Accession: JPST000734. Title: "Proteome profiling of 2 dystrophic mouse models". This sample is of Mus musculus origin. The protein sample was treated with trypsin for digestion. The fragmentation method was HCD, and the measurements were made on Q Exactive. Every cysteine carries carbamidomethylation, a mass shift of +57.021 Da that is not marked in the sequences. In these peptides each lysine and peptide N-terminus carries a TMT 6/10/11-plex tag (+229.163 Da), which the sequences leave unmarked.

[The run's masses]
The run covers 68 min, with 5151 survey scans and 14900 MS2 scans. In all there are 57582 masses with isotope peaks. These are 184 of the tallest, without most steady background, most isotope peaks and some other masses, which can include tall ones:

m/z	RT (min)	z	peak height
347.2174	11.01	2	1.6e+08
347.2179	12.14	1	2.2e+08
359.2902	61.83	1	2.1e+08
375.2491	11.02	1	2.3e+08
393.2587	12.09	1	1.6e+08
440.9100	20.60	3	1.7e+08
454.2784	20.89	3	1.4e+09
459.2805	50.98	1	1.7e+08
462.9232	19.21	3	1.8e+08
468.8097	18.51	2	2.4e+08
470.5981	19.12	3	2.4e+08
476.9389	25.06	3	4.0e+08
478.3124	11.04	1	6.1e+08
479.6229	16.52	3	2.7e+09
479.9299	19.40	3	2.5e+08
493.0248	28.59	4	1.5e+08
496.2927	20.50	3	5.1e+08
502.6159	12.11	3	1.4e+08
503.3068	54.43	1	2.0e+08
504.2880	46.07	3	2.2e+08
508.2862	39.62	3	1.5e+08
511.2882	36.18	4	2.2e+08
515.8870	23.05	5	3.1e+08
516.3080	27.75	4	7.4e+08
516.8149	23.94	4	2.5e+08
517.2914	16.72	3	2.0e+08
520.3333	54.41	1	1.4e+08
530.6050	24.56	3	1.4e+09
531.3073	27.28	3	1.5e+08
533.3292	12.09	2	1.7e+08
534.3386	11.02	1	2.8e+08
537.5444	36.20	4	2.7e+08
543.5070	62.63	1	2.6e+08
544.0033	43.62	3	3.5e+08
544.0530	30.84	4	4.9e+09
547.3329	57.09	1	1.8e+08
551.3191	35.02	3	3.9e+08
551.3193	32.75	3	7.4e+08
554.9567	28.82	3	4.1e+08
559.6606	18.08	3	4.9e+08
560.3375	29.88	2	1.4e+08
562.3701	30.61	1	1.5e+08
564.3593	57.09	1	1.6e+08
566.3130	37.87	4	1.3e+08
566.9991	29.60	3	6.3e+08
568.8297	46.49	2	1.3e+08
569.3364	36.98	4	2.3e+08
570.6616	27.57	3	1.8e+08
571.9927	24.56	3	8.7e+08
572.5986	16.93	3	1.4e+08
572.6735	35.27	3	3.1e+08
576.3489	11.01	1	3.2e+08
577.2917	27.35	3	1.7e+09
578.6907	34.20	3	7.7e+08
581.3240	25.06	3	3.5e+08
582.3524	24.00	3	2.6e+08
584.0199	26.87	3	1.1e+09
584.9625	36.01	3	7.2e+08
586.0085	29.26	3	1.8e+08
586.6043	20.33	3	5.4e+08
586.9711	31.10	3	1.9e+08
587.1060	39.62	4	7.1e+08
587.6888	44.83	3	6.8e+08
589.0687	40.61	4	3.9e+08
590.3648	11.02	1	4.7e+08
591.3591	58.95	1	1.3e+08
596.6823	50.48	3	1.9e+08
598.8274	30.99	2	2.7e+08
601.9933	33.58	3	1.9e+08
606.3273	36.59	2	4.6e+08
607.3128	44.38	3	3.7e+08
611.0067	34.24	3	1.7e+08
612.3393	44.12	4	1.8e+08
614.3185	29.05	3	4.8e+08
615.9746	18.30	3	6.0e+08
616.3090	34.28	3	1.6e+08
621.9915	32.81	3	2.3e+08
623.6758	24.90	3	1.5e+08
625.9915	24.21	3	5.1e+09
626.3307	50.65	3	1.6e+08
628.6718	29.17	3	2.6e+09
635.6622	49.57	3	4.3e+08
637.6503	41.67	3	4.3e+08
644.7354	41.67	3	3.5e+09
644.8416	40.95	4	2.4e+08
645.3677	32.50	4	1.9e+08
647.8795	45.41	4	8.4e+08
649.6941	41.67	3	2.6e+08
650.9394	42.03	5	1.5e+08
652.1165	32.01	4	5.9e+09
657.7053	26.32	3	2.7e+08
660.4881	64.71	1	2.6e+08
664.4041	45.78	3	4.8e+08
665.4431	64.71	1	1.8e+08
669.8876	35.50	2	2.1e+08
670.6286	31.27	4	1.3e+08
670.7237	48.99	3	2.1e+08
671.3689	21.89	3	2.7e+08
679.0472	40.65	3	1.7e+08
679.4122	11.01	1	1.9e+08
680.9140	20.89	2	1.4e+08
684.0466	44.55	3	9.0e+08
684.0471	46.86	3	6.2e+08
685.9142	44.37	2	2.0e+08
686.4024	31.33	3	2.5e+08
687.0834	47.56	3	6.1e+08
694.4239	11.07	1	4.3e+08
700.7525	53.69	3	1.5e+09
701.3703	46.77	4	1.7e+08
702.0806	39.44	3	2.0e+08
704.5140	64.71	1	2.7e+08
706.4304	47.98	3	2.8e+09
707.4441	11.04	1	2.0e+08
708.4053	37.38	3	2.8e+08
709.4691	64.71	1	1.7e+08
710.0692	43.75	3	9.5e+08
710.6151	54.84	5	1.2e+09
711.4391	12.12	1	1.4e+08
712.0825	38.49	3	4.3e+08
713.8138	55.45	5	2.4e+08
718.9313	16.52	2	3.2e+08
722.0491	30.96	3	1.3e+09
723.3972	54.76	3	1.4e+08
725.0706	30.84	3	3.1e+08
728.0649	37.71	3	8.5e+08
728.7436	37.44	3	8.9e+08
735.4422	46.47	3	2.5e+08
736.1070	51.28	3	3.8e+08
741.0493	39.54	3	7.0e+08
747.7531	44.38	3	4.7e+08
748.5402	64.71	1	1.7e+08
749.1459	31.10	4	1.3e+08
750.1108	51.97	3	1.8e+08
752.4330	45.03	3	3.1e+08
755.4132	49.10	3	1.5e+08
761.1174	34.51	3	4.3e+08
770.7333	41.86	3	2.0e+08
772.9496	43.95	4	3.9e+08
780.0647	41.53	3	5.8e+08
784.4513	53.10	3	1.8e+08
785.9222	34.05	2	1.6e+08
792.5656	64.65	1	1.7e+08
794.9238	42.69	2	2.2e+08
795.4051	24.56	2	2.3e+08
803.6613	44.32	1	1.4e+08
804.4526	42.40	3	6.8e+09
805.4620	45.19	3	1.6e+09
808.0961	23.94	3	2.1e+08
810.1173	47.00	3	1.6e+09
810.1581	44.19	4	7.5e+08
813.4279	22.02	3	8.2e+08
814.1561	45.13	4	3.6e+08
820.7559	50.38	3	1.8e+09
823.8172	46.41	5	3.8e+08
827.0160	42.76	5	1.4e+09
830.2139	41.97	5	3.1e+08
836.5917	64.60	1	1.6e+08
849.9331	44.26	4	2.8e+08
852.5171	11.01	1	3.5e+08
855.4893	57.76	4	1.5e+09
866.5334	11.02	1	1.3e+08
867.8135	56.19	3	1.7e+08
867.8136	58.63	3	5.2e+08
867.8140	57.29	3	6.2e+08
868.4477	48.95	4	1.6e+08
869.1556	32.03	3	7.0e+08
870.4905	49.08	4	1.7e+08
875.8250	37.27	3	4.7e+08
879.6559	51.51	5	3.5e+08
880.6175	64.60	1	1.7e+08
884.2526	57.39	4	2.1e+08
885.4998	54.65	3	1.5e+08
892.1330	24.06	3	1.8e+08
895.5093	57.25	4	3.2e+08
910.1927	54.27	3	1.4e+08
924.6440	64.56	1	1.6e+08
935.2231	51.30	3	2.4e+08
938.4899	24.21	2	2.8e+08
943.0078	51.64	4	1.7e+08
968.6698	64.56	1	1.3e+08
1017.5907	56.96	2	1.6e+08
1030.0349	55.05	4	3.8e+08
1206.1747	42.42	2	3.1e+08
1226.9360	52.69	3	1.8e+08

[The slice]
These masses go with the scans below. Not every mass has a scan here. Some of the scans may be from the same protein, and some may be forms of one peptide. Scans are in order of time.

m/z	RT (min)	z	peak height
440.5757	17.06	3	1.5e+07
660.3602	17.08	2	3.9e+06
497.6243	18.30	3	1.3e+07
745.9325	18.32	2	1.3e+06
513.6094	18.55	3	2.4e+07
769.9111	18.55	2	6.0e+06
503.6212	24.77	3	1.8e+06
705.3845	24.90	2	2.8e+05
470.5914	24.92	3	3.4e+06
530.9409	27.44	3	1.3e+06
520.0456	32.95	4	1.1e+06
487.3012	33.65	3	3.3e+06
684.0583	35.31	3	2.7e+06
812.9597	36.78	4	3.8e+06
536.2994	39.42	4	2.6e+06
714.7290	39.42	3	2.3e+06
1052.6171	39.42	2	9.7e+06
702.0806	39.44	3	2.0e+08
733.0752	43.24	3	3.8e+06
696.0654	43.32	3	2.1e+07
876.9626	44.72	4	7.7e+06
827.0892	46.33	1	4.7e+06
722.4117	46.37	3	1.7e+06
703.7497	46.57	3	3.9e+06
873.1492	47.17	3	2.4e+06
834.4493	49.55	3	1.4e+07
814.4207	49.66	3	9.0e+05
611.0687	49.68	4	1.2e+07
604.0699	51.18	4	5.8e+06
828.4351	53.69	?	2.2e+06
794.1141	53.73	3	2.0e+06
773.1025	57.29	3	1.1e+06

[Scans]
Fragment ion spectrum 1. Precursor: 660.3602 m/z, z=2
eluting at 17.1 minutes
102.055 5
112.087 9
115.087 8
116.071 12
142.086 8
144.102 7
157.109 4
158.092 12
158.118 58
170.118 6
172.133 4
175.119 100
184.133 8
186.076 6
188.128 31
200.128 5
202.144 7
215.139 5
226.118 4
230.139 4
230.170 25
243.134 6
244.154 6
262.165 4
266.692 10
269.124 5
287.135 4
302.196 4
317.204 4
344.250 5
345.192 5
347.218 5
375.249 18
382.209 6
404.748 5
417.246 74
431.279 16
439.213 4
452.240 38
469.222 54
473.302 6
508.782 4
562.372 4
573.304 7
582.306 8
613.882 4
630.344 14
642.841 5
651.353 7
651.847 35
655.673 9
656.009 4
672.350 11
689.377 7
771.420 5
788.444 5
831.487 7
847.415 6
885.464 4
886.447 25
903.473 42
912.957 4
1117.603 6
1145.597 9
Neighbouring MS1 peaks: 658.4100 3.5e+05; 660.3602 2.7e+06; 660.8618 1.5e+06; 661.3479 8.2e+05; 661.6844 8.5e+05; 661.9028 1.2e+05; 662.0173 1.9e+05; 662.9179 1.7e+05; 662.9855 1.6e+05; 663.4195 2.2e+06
Best candidate: SRSEVDLER, high
Protein: GMP reductase 1 (Gmpr, Q9DCZ1)
Peak assignments:
- immonium E, 102.06
- immonium R-NH3, 112.09
- y1-H2O, 157.11
- y1-NH3, 158.09
- y1, 175.12
- int LE-CO, 215.14
- cleaved tag, 230.17
- int LE, 243.13
- y2-NH3, 287.14
- b1, 317.20
- b4++, 345.19
- y3, 417.25
- b6++, 452.24
- b2, 473.30
- b7++, 508.78
- b8++, 573.30
- p-H2O++, 651.35
- p-NH3++, 651.85
- b4-NH3, 672.35
- b4, 689.38
- b5-NH3, 771.42
- b5, 788.44
- y7, 847.42
- b6-H2O, 885.46
- b6-NH3, 886.45
- b6, 903.47
- a8, 1117.60
- b8, 1145.60

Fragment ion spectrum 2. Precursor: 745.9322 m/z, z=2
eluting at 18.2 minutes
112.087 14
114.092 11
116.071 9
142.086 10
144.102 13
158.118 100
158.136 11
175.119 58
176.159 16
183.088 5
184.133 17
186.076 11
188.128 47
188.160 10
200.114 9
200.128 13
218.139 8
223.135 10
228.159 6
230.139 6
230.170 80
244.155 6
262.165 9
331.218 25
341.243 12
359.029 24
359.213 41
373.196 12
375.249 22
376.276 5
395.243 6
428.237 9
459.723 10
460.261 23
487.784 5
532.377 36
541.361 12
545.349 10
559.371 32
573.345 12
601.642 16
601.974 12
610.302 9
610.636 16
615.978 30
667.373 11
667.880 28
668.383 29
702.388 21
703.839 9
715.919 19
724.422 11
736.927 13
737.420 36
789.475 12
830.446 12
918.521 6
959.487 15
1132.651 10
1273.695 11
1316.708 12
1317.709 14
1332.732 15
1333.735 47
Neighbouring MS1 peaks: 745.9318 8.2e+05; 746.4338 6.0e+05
Best candidate: ETIEQEKR, high
Protein: Thymosin beta-10 (Tmsb10, Q6ZWY8)
Peak assignments:
- immonium R-NH3, 112.09
- y1, 175.12
- cleaved tag, 230.17
- a1, 331.22
- b1, 359.21
- y4++, 395.24
- b2, 460.26
- y2, 532.38
- a3, 545.35
- b3, 573.35
- b4, 702.39
- p-H2O++, 736.93
- p-NH3++, 737.42
- y4, 789.48
- b5, 830.45
- y5, 918.52
- b6, 959.49
- y7, 1132.65

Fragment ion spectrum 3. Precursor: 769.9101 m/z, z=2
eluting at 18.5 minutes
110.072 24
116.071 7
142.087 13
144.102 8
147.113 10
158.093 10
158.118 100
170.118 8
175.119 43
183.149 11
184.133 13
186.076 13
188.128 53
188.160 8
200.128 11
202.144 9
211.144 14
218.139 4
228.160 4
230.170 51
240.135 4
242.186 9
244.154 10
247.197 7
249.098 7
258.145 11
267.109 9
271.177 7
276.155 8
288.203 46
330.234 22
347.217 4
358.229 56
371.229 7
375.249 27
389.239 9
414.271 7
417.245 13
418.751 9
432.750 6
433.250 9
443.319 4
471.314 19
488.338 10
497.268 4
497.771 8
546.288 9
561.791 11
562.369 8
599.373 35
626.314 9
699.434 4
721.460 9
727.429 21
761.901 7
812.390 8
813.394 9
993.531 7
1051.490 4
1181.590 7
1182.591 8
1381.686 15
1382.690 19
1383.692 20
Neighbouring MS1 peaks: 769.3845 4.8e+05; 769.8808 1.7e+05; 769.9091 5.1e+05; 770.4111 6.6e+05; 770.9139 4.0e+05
Best candidate: QLQQHEEELR, high
Protein: Small ribosomal subunit protein mS31 (Mrps31, Q61733)
Peak assignments:
- immonium H, 110.07
- y1-NH3, 158.09
- y1, 175.12
- cleaved tag, 230.17
- y2-NH3, 271.18
- y2, 288.20
- a1, 330.23
- b1, 358.23
- y3, 417.25
- b5++, 432.75
- a2, 443.32
- b2, 471.31
- b6++, 497.27
- y4, 546.29
- b7++, 561.79
- b3, 599.37
- b8++, 626.31
- a4, 699.43
- b4, 727.43
- y6, 812.39
- y6 13C, 813.39
- b6, 993.53
- y8-NH3, 1051.49
- y9, 1181.59
- y9 13C, 1182.59

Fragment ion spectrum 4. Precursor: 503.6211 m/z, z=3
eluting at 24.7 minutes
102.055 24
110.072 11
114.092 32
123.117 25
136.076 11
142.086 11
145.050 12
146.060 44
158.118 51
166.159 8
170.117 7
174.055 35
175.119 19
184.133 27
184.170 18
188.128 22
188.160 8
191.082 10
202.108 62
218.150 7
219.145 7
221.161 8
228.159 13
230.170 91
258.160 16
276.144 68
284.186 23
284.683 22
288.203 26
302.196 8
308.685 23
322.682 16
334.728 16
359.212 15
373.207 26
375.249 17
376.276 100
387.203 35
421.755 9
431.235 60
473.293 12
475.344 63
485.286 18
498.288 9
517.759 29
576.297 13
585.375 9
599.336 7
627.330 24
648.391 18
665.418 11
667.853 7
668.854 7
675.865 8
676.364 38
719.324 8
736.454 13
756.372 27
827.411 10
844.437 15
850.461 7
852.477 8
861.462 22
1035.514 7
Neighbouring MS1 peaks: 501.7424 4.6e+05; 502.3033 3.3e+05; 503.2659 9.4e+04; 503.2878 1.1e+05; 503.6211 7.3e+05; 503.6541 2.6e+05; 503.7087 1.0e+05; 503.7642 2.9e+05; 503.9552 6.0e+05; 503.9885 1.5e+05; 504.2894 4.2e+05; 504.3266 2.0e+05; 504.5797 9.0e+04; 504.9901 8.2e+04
Best candidate: EREEAW[+3.9949]VK, fairly high
Protein: Serine/threonine-protein phosphatase 2A 56 kDa regulatory subunit gamma isoform (Ppp2r5c, Q60996)
Peak assignments:
- immonium E, 102.06
- cleaved tag, 230.17
- b2++, 258.16
- b3++, 322.68
- b1, 359.21
- y1, 376.28
- b4++, 387.20
- y2, 475.34
- b2-NH3, 498.29
- b6++, 517.76
- b3-NH3, 627.33
- y3-NH3, 648.39
- y3, 665.42
- y4, 736.45
- b4-NH3, 756.37
- b5-NH3, 827.41
- b5, 844.44

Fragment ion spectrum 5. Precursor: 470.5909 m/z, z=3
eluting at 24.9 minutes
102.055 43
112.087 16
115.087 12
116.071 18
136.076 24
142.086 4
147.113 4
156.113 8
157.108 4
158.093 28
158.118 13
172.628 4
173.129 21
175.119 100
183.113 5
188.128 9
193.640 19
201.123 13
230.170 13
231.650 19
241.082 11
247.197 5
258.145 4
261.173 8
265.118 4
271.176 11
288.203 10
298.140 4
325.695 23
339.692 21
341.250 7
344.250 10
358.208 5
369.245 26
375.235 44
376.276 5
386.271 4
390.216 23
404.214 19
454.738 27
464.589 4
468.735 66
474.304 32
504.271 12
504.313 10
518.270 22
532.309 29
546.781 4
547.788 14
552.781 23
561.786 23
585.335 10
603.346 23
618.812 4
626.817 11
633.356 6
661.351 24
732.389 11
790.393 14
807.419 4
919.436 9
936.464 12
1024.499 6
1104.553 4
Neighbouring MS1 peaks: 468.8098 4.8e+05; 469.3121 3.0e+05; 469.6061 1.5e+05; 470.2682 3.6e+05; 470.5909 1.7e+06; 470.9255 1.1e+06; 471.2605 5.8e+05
Best candidate: RYEEEVSLR, high
Protein: Keratin, type II cuticular Hb1 (Krt81, Q9ERE2) (or a close relative), a common contaminant
Peak assignments:
- immonium E, 102.06
- immonium R-NH3, 112.09
- immonium Y, 136.08
- y1-H2O, 157.11
- y1-NH3, 158.09
- int SL-CO, 173.13
- y1, 175.12
- int SL-H2O, 183.11
- b1++, 193.64
- int SL, 201.12
- cleaved tag, 230.17
- y2-NH3, 271.18
- y2, 288.20
- b3++, 339.69
- y3-NH3, 358.21
- y3, 375.24
- b1, 386.27
- b4++, 404.21
- p-H2O+++, 464.59
- b5++, 468.74
- y4, 474.30
- b6++, 518.27
- b2-NH3, 532.31
- b7-H2O++, 552.78
- b7++, 561.79
- y5-H2O, 585.34
- y5, 603.35
- b3-NH3, 661.35
- y6, 732.39
- b4-NH3, 790.39
- b4, 807.42
- b5-NH3, 919.44
- b5, 936.46
- y8, 1024.50
- b7-H2O, 1104.55

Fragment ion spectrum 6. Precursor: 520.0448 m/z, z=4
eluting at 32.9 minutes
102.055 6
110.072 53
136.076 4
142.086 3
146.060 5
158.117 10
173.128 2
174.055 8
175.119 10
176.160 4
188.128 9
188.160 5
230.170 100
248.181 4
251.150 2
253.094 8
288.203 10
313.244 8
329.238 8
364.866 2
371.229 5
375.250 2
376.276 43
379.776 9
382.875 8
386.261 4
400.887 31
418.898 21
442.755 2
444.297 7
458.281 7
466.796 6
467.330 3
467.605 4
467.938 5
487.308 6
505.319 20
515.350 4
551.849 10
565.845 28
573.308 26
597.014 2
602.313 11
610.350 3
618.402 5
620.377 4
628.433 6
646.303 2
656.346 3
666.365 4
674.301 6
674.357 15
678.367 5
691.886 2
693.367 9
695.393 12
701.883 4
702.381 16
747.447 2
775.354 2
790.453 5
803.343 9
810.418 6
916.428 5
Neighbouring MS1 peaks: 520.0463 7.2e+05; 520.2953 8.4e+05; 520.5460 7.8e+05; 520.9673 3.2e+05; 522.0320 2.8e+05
Best candidate: VEDTVKHDW[+3.9949]EK, fairly high
Protein: Thioredoxin reductase 1, cytoplasmic (Txnrd1, Q9JMH6)
Peak assignments:
- immonium E, 102.06
- immonium H, 110.07
- cleaved tag, 230.17
- b1, 329.24
- y1, 376.28
- b2, 458.28
- y2-H2O, 487.31
- y2, 505.32
- b6++, 565.85
- b3, 573.31
- int KHD, 610.35
- b4-H2O, 656.35
- b4, 674.36
- y3-NH3, 678.37
- b8++, 691.89
- y3, 695.39
- y4, 810.42

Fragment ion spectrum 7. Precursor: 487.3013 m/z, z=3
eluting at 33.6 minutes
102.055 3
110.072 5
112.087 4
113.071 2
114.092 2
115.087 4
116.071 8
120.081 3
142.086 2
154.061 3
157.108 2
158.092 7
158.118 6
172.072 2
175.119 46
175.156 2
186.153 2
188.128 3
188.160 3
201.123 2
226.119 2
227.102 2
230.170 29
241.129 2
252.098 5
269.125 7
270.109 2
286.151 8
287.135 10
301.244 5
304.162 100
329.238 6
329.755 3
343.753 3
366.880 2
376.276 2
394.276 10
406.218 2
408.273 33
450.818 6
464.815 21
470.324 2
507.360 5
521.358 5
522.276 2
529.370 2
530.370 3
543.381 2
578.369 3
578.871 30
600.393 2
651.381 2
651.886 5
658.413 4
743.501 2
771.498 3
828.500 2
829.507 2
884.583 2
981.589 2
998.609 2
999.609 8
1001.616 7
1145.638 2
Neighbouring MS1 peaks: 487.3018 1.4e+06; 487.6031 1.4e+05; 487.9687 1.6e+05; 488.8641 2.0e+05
Best candidate: VKEIIDER, high
Protein: DNA (cytosine-5)-methyltransferase 3A (Dnmt3a, O88508)
Peak assignments:
- immonium E, 102.06
- immonium R-NH3, 112.09
- y1-H2O, 157.11
- y1-NH3, 158.09
- y1, 175.12
- cleaved tag, 230.17
- y2-H2O, 286.15
- y2-NH3, 287.14
- a1, 301.24
- y2, 304.16
- b1, 329.24
- b2++, 343.75
- b3++, 408.27
- b4++, 464.82
- b5++, 521.36
- b6++, 578.87
- int KEI, 600.39

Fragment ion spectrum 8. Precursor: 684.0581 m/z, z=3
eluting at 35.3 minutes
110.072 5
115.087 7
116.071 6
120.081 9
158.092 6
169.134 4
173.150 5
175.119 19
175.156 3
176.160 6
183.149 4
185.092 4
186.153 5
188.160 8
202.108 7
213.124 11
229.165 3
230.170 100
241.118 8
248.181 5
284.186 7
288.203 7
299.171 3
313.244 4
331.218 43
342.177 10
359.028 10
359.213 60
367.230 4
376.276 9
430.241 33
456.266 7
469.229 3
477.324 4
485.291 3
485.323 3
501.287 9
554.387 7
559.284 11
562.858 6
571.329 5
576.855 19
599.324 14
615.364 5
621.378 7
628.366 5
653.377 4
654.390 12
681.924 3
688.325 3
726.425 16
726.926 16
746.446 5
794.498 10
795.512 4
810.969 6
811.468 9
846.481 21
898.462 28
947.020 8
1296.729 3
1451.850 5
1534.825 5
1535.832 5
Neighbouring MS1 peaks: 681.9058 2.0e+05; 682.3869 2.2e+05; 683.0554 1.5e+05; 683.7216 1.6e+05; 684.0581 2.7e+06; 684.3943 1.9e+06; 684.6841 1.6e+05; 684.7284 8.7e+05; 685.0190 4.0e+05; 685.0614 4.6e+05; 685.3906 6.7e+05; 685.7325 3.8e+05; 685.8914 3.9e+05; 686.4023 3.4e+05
Best candidate: EPE[+14.0157]PVKPLEEAPSR, fairly high
Protein: Protein phosphatase 1 regulatory subunit 3A (Ppp1r3a, Q99MR9)
Peak assignments:
- y1-NH3, 158.09
- y1, 175.12
- int PS, 185.09
- int PE[+14.0157]-CO, 213.12
- cleaved tag, 230.17
- int PE[+14.0157], 241.12
- a1, 331.22
- y3-NH3, 342.18
- b1, 359.21
- y4, 430.24
- b2, 456.27
- int PLEE, 469.23
- int PVK, 554.39
- y5, 559.28
- a3, 571.33
- b6++, 576.86
- b3, 599.32
- y9++, 628.37
- b8++, 681.92
- y6, 688.33
- y11++, 726.43
- y11++ 13C, 726.93
- b9++, 746.45
- int PE[+14.0157]PVK, 794.50
- b10++, 810.97
- b10++ 13C, 811.47
- b11++, 846.48
- y8, 898.46
- y11, 1451.85

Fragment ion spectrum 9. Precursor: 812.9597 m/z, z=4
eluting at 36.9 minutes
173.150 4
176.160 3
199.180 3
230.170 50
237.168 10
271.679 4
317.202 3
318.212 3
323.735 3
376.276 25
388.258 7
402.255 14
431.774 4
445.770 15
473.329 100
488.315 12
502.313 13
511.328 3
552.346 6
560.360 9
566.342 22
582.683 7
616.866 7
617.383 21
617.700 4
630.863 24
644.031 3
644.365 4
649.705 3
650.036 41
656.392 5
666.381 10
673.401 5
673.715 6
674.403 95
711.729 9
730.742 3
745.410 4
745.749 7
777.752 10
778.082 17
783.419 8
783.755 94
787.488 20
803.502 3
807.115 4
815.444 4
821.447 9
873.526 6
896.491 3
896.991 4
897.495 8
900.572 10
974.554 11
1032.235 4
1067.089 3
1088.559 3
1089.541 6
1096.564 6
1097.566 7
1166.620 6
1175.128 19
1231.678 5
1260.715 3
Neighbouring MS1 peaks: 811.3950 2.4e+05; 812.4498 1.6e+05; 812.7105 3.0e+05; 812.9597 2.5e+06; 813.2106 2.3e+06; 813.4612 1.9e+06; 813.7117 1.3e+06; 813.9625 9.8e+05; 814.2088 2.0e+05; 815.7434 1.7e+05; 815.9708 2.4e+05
Best candidate: SKESLQEAGKSDANTDLIGGSPK, high
Protein: Monocarboxylate transporter 1 (Slc16a1, P53986)
Peak assignments:
- cleaved tag, 230.17
- y2++, 237.17
- y3-H2O++, 271.68
- b1, 317.20
- y1, 376.28
- b3++, 402.26
- b4++, 445.77
- y2, 473.33
- b5++, 502.31
- y3, 560.36
- b6++, 566.34
- b10+++, 582.68
- y4, 617.38
- b7++, 630.86
- b12+++, 650.04
- y5-H2O, 656.39
- b8++, 666.38
- b13+++, 673.72
- y5, 674.40
- b14+++, 711.73
- b15+++, 745.41
- b15+++ 13C, 745.75
- b16+++, 783.76
- y6, 787.49
- b3, 803.50
- b17+++, 821.45
- b10++, 873.53
- y7, 900.57
- b12++, 974.55
- b14++, 1067.09
- b16-NH3++, 1166.62
- b16++, 1175.13
- b17++, 1231.68
- b7, 1260.72

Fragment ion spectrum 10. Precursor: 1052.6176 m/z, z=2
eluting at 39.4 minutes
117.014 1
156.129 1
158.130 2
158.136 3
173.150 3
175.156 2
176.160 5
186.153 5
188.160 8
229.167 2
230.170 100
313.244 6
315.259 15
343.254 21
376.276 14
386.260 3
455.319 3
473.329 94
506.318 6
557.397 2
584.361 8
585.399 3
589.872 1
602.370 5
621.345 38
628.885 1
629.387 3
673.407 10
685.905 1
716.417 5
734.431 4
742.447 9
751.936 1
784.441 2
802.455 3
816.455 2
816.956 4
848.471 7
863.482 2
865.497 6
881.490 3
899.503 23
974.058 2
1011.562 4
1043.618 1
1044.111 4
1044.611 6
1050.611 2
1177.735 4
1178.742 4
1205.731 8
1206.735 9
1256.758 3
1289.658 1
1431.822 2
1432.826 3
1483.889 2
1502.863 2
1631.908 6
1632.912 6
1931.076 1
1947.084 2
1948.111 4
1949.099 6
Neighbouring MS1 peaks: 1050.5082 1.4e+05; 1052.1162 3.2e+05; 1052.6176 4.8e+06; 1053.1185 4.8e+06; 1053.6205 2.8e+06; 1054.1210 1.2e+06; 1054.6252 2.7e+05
Best candidate: IYDLNKPEAEPK, high
Protein: Serine-threonine kinase receptor-associated protein (Strap, Q9Z1Z2)
Peak assignments:
- cleaved tag, 230.17
- a1, 315.26
- b1, 343.25
- y1, 376.28
- y2-H2O, 455.32
- y2, 473.33
- b2, 506.32
- y3-H2O, 584.36
- y3, 602.37
- b3, 621.35
- y7++, 628.89
- y4, 673.41
- y8++, 685.91
- b8++, 716.42
- b4, 734.43
- y9++, 742.45
- b9++, 751.94
- y5-H2O, 784.44
- y5, 802.46
- b10++, 816.46
- b10++ 13C, 816.96
- b5, 848.47
- y11++, 881.49
- y6, 899.50
- p-H2O++, 1043.62
- p-NH3++, 1044.11
- p-NH3++ 13C, 1044.61
- a6, 1177.74
- a6 13C, 1178.74
- b6, 1205.73
- b6 13C, 1206.74
- y7, 1256.76
- b8, 1431.82
- b8 13C, 1432.83
- y9, 1483.89
- b9, 1502.86
- b10, 1631.91
- b10 13C, 1632.91

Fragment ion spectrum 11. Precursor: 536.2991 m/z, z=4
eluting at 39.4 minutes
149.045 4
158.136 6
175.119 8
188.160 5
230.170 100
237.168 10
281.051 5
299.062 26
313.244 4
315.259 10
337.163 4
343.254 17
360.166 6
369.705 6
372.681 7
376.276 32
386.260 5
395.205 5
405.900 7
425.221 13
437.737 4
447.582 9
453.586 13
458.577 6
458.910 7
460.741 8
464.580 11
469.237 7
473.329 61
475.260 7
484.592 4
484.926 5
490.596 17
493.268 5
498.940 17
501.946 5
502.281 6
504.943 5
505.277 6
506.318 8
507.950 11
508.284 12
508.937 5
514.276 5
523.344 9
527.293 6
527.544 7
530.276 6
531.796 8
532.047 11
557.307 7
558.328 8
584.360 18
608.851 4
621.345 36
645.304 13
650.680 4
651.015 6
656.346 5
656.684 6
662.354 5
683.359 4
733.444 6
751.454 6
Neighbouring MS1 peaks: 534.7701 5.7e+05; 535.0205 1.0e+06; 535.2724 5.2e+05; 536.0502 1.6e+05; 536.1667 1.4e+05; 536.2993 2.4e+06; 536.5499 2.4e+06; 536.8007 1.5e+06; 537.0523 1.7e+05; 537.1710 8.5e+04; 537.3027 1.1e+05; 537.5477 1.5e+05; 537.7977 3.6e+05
Compared with scan 10, the neutral mass is about 37.95 Da heavier. The peaks in common include scan 10's b1, b2, b3, y1 and y2.
Best candidate: IYDLNKPEAEPK + a calcium ion in place of two protons (+37.947 Da) (site open), fairly high
Protein: Serine-threonine kinase receptor-associated protein (Strap, Q9Z1Z2)
Peak assignments:
- cleaved tag, 230.17
- y2++, 237.17
- a1, 315.26
- b1, 343.25
- y1, 376.28
- y2, 473.33
- b2, 506.32
- y9+++, 507.95
- y9+++ 13C, 508.28
- p-H2O++++, 531.80
- p-NH3++++, 532.05
- int KPE, 584.36
- b3, 621.35

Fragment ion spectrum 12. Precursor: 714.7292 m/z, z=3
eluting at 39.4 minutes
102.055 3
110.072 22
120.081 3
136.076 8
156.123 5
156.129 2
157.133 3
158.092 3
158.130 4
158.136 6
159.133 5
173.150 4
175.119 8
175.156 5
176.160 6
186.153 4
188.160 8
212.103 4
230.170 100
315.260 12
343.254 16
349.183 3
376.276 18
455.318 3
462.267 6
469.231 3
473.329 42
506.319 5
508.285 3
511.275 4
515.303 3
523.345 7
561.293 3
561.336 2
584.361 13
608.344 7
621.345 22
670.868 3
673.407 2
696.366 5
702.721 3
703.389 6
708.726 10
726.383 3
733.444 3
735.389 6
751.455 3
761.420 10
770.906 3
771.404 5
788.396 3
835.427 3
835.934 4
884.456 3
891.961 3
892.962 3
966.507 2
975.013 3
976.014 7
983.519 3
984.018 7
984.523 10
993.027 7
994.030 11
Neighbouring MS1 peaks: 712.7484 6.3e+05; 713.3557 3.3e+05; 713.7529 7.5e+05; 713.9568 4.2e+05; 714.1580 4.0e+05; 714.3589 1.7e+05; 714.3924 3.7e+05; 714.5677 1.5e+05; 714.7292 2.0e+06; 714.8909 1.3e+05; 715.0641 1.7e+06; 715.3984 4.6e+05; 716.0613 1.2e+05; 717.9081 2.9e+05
The same neutral mass as scan 11, in a different charge state and at about the same time. A modification may sit on another residue here, which would move the fragments between the two sites. Recurring here: that scan's b1, b2, b3, y1 and y2.
Best candidate: IYDLNKPEAEPK + a calcium ion in place of two protons (+37.947 Da) (site open), fairly high
Protein: Serine-threonine kinase receptor-associated protein (Strap, Q9Z1Z2)
Peak assignments:
- immonium E, 102.06
- immonium Y, 136.08
- cleaved tag, 230.17
- a1, 315.26
- b1, 343.25
- y1, 376.28
- y2-H2O, 455.32
- y6++, 469.23
- y2, 473.33
- b2, 506.32
- y3-H2O, 584.36
- b3, 621.35
- y4, 673.41
- y8-NH3++, 696.37
- p-H2O+++, 708.73
- b8-H2O++, 726.38
- b8++, 735.39
- y9++, 761.42
- b9++, 770.91
- b9++ 13C, 771.40
- b10++, 835.43
- b10++ 13C, 835.93
- y11-NH3++, 891.96

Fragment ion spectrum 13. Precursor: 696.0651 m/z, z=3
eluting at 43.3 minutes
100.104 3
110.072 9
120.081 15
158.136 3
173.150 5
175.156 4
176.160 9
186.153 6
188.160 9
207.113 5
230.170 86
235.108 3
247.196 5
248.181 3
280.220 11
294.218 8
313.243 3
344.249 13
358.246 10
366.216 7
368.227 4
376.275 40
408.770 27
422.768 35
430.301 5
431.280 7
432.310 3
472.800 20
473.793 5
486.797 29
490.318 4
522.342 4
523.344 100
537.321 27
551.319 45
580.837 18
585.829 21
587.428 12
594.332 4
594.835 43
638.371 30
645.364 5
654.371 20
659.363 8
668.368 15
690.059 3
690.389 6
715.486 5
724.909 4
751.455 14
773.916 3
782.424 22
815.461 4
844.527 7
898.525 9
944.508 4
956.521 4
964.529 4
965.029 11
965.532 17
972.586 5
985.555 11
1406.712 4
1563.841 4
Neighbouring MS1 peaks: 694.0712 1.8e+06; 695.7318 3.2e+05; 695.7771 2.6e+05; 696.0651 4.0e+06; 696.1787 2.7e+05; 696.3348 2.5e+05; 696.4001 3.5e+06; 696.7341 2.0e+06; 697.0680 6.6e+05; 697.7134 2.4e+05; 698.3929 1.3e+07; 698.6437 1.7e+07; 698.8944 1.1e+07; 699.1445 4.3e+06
Best candidate: KQEQESFLDFK, high
Protein: Isoform 2 of Cell cycle progression protein 1 (Ccpg1, Q640L3-2) (or a close relative)
Peak assignments:
- immonium F, 120.08
- int SF-CO, 207.11
- cleaved tag, 230.17
- int SF, 235.11
- b1++, 294.22
- b2++, 358.25
- y1, 376.28
- b3++, 422.77
- b4++, 486.80
- y2, 523.34
- b5++, 551.32
- b6-H2O++, 585.83
- b1, 587.43
- b6++, 594.84
- y3, 638.37
- b7-H2O++, 659.36
- b7++, 668.37
- p-H2O+++, 690.06
- p-NH3+++, 690.39
- b2, 715.49
- b8++, 724.91
- y4, 751.46
- b9-NH3++, 773.92
- b9++, 782.42
- b3, 844.53
- y5, 898.53
- b4, 972.59
- y6, 985.56
- b9, 1563.84

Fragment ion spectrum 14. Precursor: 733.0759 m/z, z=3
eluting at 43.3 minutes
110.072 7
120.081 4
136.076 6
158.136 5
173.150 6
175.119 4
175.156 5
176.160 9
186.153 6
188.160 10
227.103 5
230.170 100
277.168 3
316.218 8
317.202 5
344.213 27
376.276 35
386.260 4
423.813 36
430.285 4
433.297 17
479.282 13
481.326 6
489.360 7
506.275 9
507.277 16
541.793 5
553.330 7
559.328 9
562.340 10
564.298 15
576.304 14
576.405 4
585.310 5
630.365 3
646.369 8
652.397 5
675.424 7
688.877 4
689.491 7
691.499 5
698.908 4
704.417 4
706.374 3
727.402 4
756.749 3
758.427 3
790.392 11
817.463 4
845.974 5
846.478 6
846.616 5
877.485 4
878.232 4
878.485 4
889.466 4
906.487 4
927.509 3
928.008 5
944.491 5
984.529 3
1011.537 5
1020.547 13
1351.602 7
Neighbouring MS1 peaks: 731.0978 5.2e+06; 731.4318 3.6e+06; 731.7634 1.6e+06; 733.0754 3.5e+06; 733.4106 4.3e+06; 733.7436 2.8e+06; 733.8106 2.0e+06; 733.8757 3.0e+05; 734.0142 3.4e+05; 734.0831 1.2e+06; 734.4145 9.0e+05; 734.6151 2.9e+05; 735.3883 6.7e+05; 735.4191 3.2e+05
Best candidate: NYGPEVW[+31.9898]EDIKK, fairly high
Protein: Guanylate cyclase soluble subunit beta-1 (Gucy1b1, O54865)
Peak assignments:
- immonium Y, 136.08
- cleaved tag, 230.17
- a1, 316.22
- b1, 344.21
- y1, 376.28
- y3++, 423.81
- a2, 479.28
- y4++, 481.33
- b2, 507.28
- b3, 564.30
- y6-NH3++, 646.37
- y7++, 704.42
- p-NH3+++, 727.40
- b5, 790.39
- y9++, 817.46
- y10++, 845.97
- y10++ 13C, 846.48
- y3, 846.62
- b6, 889.47
- y11++, 927.51
- y11++ 13C, 928.01
- b9, 1351.60

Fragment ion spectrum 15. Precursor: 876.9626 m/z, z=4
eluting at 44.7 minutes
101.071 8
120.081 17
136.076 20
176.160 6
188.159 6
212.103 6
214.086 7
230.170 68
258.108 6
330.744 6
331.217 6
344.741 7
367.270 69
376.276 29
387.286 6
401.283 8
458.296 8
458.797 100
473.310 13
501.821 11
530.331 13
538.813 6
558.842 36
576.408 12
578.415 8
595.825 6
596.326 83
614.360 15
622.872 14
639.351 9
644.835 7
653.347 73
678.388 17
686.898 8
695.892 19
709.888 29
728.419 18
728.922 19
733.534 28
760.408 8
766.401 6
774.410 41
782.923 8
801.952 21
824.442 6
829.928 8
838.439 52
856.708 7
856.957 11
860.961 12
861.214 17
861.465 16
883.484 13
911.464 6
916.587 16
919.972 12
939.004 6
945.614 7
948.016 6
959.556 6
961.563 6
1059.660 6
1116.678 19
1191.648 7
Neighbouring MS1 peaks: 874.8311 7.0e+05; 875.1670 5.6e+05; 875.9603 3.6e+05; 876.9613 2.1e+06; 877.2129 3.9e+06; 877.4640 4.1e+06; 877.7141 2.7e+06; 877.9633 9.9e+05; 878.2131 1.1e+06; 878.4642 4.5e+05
Best candidate: TKIDCDNLEQYFM[+15.9949]QQGGGPDKK, high
Protein: ATP-dependent RNA helicase DDX1 (Ddx1, Q91VR5)
Peak assignments:
- immonium Q, 101.07
- immonium F, 120.08
- immonium Y, 136.08
- int GGP, 212.10
- cleaved tag, 230.17
- int EQ, 258.11
- b1, 331.22
- b2++, 344.74
- y2++, 367.27
- y1, 376.28
- b3++, 401.28
- b4++, 458.80
- y4++, 473.31
- y5++, 501.82
- y6++, 530.33
- b5++, 538.81
- y7++, 558.84
- b6++, 596.33
- y8-NH3++, 614.36
- y8++, 622.87
- b7-NH3++, 644.84
- b7++, 653.35
- y9-NH3++, 678.39
- y9++, 686.90
- b8++, 709.89
- y2, 733.53
- b9++, 774.41
- b10-NH3++, 829.93
- b10++, 838.44
- p-CH4SO++++, 860.96
- p-CH4SO++++ 13C, 861.21
- p-CH4SO++++ 13C2, 861.47
- b11-NH3++, 911.46
- b4, 916.59
- b11++, 919.97
- y4, 945.61
- y6, 1059.66
- y7, 1116.68
- b6, 1191.65

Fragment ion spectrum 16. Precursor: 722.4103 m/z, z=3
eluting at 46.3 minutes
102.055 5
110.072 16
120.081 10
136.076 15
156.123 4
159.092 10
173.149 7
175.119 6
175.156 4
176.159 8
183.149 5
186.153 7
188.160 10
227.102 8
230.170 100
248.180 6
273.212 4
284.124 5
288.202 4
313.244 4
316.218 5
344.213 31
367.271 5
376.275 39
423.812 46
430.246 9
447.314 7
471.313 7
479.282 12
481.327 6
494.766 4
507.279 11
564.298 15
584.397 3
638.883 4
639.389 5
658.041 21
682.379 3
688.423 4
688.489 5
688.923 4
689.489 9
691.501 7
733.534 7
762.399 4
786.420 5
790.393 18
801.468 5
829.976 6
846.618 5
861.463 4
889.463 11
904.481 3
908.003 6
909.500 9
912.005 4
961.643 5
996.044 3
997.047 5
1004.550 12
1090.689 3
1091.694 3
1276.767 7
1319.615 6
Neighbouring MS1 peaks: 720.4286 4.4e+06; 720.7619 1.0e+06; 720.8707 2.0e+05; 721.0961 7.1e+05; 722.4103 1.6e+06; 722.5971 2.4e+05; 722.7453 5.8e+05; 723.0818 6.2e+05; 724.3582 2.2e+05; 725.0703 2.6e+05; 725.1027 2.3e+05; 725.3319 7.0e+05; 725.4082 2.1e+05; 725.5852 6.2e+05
Relative to scan 14, the neutral mass is about 32.00 Da lighter. Recurring here: that scan's b2, b3, b5, b6, y1, y3, y3++ and y4++. Moved by the same mass, divided by the ion's charge: that scan's b9 to 1319.62, y7++ to 688.42, y9++ to 801.47, y10++ to 829.98.
Best candidate: NYGPEVWEDIKK, high
Protein: Guanylate cyclase soluble subunit beta-1 (Gucy1b1, O54865)
Peak assignments:
- immonium E, 102.06
- immonium Y, 136.08
- immonium W, 159.09
- int PE, 227.10
- cleaved tag, 230.17
- int GPE, 284.12
- a1, 316.22
- b1, 344.21
- y2++, 367.27
- y1, 376.28
- y3++, 423.81
- a2, 479.28
- y4++, 481.33
- b2, 507.28
- b3, 564.30
- y6++, 638.88
- y6++ 13C, 639.39
- y7++, 688.42
- y7++ 13C, 688.92
- y2, 733.53
- a5, 762.40
- b5, 790.39
- y9++, 801.47
- y10++, 829.98
- y3, 846.62
- a6, 861.46
- b6, 889.46
- y4, 961.64
- y5, 1090.69
- y5 13C, 1091.69
- y6, 1276.77
- b9, 1319.62

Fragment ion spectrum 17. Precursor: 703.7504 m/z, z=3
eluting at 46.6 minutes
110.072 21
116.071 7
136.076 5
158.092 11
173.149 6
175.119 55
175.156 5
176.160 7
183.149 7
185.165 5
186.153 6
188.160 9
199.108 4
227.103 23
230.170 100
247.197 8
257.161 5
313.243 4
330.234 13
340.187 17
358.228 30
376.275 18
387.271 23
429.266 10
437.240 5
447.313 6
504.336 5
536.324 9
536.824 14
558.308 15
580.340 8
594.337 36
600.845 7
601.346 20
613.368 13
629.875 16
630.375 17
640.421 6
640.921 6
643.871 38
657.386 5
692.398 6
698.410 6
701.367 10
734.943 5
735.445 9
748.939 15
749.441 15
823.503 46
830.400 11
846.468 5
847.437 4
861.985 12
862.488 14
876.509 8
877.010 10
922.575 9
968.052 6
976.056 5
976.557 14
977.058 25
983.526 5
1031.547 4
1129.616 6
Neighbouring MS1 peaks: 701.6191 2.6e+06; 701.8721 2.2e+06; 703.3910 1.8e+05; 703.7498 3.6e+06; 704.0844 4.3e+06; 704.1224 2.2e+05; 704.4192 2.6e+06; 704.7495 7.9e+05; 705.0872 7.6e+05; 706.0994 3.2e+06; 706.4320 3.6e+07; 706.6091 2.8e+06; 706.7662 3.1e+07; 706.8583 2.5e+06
Best candidate: QAEE[+14.0157]EKVPLPELVR, fairly high
Protein: Ubiquitin carboxyl-terminal hydrolase 5 (Usp5, P56399)
Peak assignments:
- y1-NH3, 158.09
- y1, 175.12
- int PE-CO, 199.11
- int PE, 227.10
- cleaved tag, 230.17
- y2-NH3, 257.16
- a1, 330.23
- int LPE, 340.19
- b1, 358.23
- y3, 387.27
- b2, 429.27
- int PLPE, 437.24
- b3, 558.31
- b6++, 594.34
- y5, 613.37
- y9++, 640.42
- y9++ 13C, 640.92
- b7++, 643.87
- b8++, 692.40
- b4, 701.37
- b9++, 748.94
- b9++ 13C, 749.44
- y7, 823.50
- b11++, 861.99
- b11++ 13C, 862.49
- y13++, 876.51
- y13++ 13C, 877.01
- y8, 922.58

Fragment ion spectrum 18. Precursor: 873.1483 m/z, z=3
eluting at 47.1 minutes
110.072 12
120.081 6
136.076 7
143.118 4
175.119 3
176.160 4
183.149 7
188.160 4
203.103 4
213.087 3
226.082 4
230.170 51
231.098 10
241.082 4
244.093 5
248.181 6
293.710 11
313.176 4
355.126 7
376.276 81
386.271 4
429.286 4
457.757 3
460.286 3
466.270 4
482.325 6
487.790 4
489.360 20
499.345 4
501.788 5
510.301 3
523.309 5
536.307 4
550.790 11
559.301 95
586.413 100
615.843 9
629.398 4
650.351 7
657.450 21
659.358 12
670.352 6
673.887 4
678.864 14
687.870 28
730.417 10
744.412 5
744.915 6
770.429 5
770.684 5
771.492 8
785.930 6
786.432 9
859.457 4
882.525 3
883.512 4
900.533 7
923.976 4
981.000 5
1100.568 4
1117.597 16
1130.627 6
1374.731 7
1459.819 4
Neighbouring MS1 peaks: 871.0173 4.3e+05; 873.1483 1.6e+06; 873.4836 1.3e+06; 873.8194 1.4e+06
Best candidate: RIFNNGADLSGITEENAPLK, high
Protein: Alpha-1-antitrypsin 1-1 (Serpina1a, P07758) (or a close relative)
Peak assignments:
- immonium F, 120.08
- int TE-CO, 203.10
- int TE-H2O, 213.09
- int EN-H2O, 226.08
- cleaved tag, 230.17
- int TE, 231.10
- int EN, 244.09
- y3++, 293.71
- y1, 376.28
- b1, 386.27
- b6-NH3++, 457.76
- b6++, 466.27
- b2-NH3, 482.33
- y2, 489.36
- b7++, 501.79
- b8-NH3++, 550.79
- b8++, 559.30
- y3, 586.41
- b9++, 615.84
- b3-NH3, 629.40
- b10-H2O++, 650.35
- y4, 657.45
- b10++, 659.36
- b11-H2O++, 678.86
- b11++, 687.87
- b12++, 744.41
- b12++ 13C, 744.92
- y5, 771.49
- b13-H2O++, 785.93
- b13-H2O++ 13C, 786.43
- b14++, 859.46
- y6-H2O, 882.53
- y6-NH3, 883.51
- y6, 900.53
- b15++, 923.98
- b16++, 981.00
- b8-NH3, 1100.57
- b8, 1117.60
- y8, 1130.63
- b11, 1374.73

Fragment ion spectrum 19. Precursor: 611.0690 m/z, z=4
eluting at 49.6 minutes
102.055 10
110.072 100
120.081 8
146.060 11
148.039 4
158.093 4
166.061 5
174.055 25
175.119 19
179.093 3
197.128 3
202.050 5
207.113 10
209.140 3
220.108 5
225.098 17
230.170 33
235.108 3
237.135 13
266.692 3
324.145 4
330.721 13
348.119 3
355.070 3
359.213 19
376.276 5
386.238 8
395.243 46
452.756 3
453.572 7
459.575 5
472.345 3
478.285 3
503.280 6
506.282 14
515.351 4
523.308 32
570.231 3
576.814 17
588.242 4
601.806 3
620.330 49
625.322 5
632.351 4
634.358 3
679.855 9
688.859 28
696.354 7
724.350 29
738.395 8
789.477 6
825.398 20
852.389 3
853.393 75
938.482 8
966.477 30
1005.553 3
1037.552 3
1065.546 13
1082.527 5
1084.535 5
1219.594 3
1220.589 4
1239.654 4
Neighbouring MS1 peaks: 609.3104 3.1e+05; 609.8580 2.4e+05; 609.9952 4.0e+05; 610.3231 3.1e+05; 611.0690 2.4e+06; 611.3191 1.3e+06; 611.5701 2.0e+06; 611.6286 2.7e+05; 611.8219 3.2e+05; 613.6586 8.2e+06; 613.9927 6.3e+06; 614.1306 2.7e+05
Best candidate: EFW[+31.9898]EIVHSFTDEQKR, fairly high
Protein: Ubiquitin-protein ligase E3A (Ube3a, O08759)
Peak assignments:
- immonium E, 102.06
- immonium H, 110.07
- immonium F, 120.08
- y1-NH3, 158.09
- y1, 175.12
- int SF-CO, 207.11
- int VH-CO, 209.14
- int HS, 225.10
- cleaved tag, 230.17
- int SF, 235.11
- int VH, 237.14
- y2++, 266.69
- y3++, 330.72
- int W[+31.9898]E, 348.12
- b1, 359.21
- y4-H2O++, 386.24
- y4++, 395.24
- y5++, 452.76
- y9+++, 459.58
- a2, 478.29
- y6++, 503.28
- b2, 506.28
- y2-NH3, 515.35
- y7++, 576.81
- b7++, 601.81
- y8++, 620.33
- y9-H2O++, 679.86
- y9++, 688.86
- a3, 696.35
- b3, 724.35
- y10++, 738.40
- y4, 789.48
- a4, 825.40
- b4, 853.39
- a5, 938.48
- b5, 966.48
- y6, 1005.55
- a6, 1037.55
- b6, 1065.55
- y8, 1239.65

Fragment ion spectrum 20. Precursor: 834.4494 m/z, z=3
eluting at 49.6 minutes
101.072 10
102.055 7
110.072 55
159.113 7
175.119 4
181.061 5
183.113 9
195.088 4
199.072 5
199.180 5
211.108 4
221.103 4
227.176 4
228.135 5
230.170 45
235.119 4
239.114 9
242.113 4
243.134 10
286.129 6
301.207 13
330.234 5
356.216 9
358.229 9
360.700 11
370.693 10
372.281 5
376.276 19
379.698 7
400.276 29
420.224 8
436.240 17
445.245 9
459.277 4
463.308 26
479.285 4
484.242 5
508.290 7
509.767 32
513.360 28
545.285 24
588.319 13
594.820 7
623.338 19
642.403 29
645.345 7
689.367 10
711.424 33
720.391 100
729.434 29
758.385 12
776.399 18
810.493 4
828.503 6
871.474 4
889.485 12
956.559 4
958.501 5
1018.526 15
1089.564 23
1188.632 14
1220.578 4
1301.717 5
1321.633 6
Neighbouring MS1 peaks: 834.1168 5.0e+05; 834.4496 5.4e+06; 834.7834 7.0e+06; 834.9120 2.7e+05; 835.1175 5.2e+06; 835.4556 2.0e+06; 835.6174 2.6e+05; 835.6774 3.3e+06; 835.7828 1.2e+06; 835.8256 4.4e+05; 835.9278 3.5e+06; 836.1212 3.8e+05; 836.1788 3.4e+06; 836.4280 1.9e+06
Best candidate: QTETSLEAVLLETHPCSK, high
Protein: Proteasome assembly chaperone 1 (Psmg1, Q9JK23)
Peak assignments:
- immonium Q, 101.07
- immonium E, 102.06
- immonium H, 110.07
- int LL-CO, 199.18
- int TH-H2O, 221.10
- int LL, 227.18
- cleaved tag, 230.17
- int HP, 235.12
- int TH, 239.11
- int LE, 243.13
- a1, 330.23
- int LLE, 356.22
- b1, 358.23
- y4++, 360.70
- y1, 376.28
- y5-H2O++, 420.22
- b2, 459.28
- y2, 463.31
- b3, 588.32
- y3, 623.34
- b4, 689.37
- y4, 720.39
- b5-H2O, 758.39
- b5, 776.40
- b6-H2O, 871.47
- b6, 889.49
- y6, 958.50
- b7, 1018.53
- b8, 1089.56
- b9, 1188.63
- b10, 1301.72

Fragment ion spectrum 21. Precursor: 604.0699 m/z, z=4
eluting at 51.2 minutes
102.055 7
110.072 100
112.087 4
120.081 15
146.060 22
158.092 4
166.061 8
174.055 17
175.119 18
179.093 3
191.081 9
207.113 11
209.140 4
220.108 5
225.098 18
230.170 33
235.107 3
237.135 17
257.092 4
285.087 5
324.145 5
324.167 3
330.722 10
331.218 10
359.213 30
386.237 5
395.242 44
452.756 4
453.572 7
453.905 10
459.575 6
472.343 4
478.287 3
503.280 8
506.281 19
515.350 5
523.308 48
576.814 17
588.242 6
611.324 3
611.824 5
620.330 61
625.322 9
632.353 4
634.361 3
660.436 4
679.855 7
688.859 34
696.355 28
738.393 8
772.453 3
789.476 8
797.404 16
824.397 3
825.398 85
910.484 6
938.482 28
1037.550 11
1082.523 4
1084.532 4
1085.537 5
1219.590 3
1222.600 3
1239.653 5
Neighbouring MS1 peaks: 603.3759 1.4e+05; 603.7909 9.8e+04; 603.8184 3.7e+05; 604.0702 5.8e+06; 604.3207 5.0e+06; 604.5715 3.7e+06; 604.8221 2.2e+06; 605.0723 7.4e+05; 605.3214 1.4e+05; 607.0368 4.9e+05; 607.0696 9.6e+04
Against scan 19, the neutral mass is about 28.00 Da lighter. Shared peaks include that scan's y5++, y6++, y7++, y8, y8++, y9++, y9+++ and y10++. Moved by the same mass: that scan's b3 to 696.36, b4 to 825.40, b5 to 938.48, b6 to 1037.55.
Best candidate: EFW[+3.9949]EIVHSFTDEQKR, fairly high
Protein: Ubiquitin-protein ligase E3A (Ube3a, O08759)
Peak assignments:
- immonium E, 102.06
- immonium H, 110.07
- immonium R-NH3, 112.09
- immonium F, 120.08
- y1-NH3, 158.09
- y1, 175.12
- int SF-CO, 207.11
- int VH-CO, 209.14
- int HS, 225.10
- cleaved tag, 230.17
- int SF, 235.11
- int VH, 237.14
- int VHS, 324.17
- y3++, 330.72
- a1, 331.22
- b1, 359.21
- y4-H2O++, 386.24
- y4++, 395.24
- y5++, 452.76
- y9+++, 459.58
- a2, 478.29
- y6++, 503.28
- b2, 506.28
- y2-NH3, 515.35
- y7++, 576.81
- y8-H2O++, 611.32
- y8++, 620.33
- y3, 660.44
- y9-H2O++, 679.86
- y9++, 688.86
- b3, 696.36
- y10++, 738.39
- y4-NH3, 772.45
- y4, 789.48
- a4, 797.40
- b4, 825.40
- a5, 910.48
- b5, 938.48
- b6, 1037.55
- y8, 1239.65

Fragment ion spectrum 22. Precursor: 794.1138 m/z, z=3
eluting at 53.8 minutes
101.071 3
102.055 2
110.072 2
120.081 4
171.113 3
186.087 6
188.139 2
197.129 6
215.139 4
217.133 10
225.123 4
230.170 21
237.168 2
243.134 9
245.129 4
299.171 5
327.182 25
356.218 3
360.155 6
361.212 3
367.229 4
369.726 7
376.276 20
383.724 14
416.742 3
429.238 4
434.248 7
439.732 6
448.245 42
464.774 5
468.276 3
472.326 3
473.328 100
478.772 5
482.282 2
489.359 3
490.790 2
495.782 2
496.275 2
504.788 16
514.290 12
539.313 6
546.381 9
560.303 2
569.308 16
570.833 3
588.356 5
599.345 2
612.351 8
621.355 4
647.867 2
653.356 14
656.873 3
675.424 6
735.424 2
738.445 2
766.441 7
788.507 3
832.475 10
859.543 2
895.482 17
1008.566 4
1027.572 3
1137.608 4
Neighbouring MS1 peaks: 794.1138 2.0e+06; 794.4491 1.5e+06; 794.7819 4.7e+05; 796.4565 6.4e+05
Best candidate: HTANLELELGQLPFDPK, high
Protein: Isoform 2 of Cell cycle progression protein 1 (Ccpg1, Q640L3-2)
Peak assignments:
- immonium Q, 101.07
- immonium E, 102.06
- immonium H, 110.07
- immonium F, 120.08
- int LG, 171.11
- int AN, 186.09
- int LE-CO, 215.14
- int PF-CO, 217.13
- int LE-H2O, 225.12
- cleaved tag, 230.17
- y2++, 237.17
- int LE, 243.13
- int PF, 245.13
- int ANL, 299.17
- b4++, 327.18
- int LEL, 356.22
- int PFD, 360.16
- b1, 367.23
- y1, 376.28
- b5++, 383.72
- y5++, 416.74
- b6-NH3++, 439.73
- b6++, 448.25
- y6-NH3++, 464.77
- b2, 468.28
- y2, 473.33
- b7-H2O++, 495.78
- b7-NH3++, 496.28
- b7++, 504.79
- b3, 539.31
- b8-H2O++, 560.30
- b8++, 569.31
- y3, 588.36
- b4, 653.36
- y4, 735.42
- a5, 738.45
- b5, 766.44
- y5, 832.48
- b6, 895.48
- b7, 1008.57
- b8, 1137.61

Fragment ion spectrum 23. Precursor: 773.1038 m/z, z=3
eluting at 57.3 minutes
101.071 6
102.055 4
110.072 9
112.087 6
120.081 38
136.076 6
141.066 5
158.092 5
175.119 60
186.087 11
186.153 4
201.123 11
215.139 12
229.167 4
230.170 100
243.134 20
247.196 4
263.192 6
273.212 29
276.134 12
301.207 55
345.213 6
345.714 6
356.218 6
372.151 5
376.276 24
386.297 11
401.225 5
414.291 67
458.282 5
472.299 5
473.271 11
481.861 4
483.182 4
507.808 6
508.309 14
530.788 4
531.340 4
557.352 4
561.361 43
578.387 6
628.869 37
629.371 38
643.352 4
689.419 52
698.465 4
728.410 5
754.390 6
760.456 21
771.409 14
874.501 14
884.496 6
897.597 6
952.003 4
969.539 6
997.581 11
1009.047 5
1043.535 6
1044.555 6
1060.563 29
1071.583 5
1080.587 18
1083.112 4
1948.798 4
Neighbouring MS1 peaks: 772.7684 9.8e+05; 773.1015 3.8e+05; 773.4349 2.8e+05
Best candidate: AIFQANADLELLQELSRR isolated at M+1, high
Protein: Protein phosphatase 1 regulatory subunit 3A (Ppp1r3a, Q99MR9)
Peak assignments:
- immonium Q, 101.07
- immonium E, 102.06
- immonium R-NH3, 112.09
- immonium F, 120.08
- y1-NH3, 158.09
- y1, 175.12
- int AN, 186.09
- int LS, 201.12
- int LE-CO, 215.14
- cleaved tag, 230.17
- int LE, 243.13
- a1, 273.21
- int FQ, 276.13
- b1, 301.21
- int LEL, 356.22
- int ANAD, 372.15
- a2, 386.30
- y3-NH3, 401.23
- b2, 414.29
- y8++, 507.81
- y8++ 13C, 508.31
- y4, 531.34
- b3, 561.36
- y10++, 628.87
- y10++ 13C, 629.37
- y5-NH3, 643.35
- b4, 689.42
- b5, 760.46
- y6-NH3, 771.41
- b6, 874.50
- y7-NH3, 884.50
- y16++, 952.00
- y8-NH3, 997.58
- b8-NH3, 1043.54
- b8, 1060.56
- b17++, 1071.58

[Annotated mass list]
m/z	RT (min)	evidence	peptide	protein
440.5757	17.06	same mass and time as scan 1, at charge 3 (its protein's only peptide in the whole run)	SRSEVDLER	Gmpr (rests on one peptide)
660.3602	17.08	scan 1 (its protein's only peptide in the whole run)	SRSEVDLER	Gmpr (rests on one peptide)
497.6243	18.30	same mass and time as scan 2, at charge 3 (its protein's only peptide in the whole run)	ETIEQEKR	Tmsb10 (rests on one peptide)
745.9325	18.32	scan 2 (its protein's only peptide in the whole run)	ETIEQEKR	Tmsb10 (rests on one peptide)
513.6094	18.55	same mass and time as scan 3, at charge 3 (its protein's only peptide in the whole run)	QLQQHEEELR	Mrps31 (rests on one peptide)
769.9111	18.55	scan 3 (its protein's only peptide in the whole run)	QLQQHEEELR	Mrps31 (rests on one peptide)
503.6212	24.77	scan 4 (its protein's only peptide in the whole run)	EREEAW[+3.9949]VK	Ppp2r5c (rests on one peptide)
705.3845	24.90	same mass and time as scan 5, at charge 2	RYEEEVSLR	Krt81 (or a close relative), a contaminant
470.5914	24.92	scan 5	RYEEEVSLR	Krt81 (or a close relative), a contaminant
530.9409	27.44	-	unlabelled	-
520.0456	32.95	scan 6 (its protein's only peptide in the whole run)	VEDTVKHDW[+3.9949]EK	Txnrd1 (rests on one peptide)
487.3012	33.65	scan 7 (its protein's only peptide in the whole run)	VKEIIDER	Dnmt3a (rests on one peptide)
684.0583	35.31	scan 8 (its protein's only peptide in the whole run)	EPE[+14.0157]PVKPLEEAPSR	Ppp1r3a (rests on one peptide)
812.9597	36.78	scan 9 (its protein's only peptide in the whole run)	SKESLQEAGKSDANTDLIGGSPK	Slc16a1 (rests on one peptide)
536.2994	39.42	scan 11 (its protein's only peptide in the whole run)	IYDLNKPEAEPK plus a calcium ion in place of two protons (+37.947 Da), site not determined	Strap (rests on one peptide)
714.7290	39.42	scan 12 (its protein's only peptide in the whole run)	IYDLNKPEAEPK with a calcium ion in place of two protons (+37.947 Da); the site is not settled	Strap (rests on one peptide)
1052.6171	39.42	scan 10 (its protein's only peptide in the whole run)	IYDLNKPEAEPK	Strap (rests on one peptide)
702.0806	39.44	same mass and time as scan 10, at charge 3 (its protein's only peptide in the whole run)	IYDLNKPEAEPK	Strap (rests on one peptide)
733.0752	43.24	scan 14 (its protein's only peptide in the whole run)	NYGPEVW[+31.9898]EDIKK	Gucy1b1 (rests on one peptide)
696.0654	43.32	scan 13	KQEQESFLDFK	Ccpg1 (or a close relative)
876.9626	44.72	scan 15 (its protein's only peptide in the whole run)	TKIDCDNLEQYFM[+15.9949]QQGGGPDKK	Ddx1 (rests on one peptide)
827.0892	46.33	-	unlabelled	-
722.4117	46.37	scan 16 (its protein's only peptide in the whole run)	NYGPEVWEDIKK	Gucy1b1 (rests on one peptide)
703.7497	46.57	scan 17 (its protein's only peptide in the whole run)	QAEE[+14.0157]EKVPLPELVR	Usp5 (rests on one peptide)
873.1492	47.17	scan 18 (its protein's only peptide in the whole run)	RIFNNGADLSGITEENAPLK	Serpina1a (or a close relative) (rests on one peptide)
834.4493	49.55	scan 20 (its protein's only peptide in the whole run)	QTETSLEAVLLETHPCSK	Psmg1 (rests on one peptide)
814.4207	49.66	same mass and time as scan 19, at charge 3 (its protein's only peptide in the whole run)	EFW[+31.9898]EIVHSFTDEQKR	Ube3a (rests on one peptide)
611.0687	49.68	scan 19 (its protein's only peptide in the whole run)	EFW[+31.9898]EIVHSFTDEQKR	Ube3a (rests on one peptide)
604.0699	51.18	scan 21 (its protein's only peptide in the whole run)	EFW[+3.9949]EIVHSFTDEQKR	Ube3a (rests on one peptide)
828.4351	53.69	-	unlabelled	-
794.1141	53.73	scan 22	HTANLELELGQLPFDPK	Ccpg1
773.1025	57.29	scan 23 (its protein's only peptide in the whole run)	AIFQANADLELLQELSRR isolated at M+1	Ppp1r3a (rests on one peptide)

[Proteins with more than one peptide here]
- Scans 8 and 23: 2 peptides of Protein phosphatase 1 regulatory subunit 3A (Ppp1r3a, Q99MR9). These scans cover residues 238-251 and 851-868 of its 1089 residues.
- Scans 13 and 22: 2 peptides of Isoform 2 of Cell cycle progression protein 1 (Ccpg1, Q640L3-2). These scans cover residues 265-275 and 786-802 of its 803 residues. 1 of the peptides could also come from a close relative.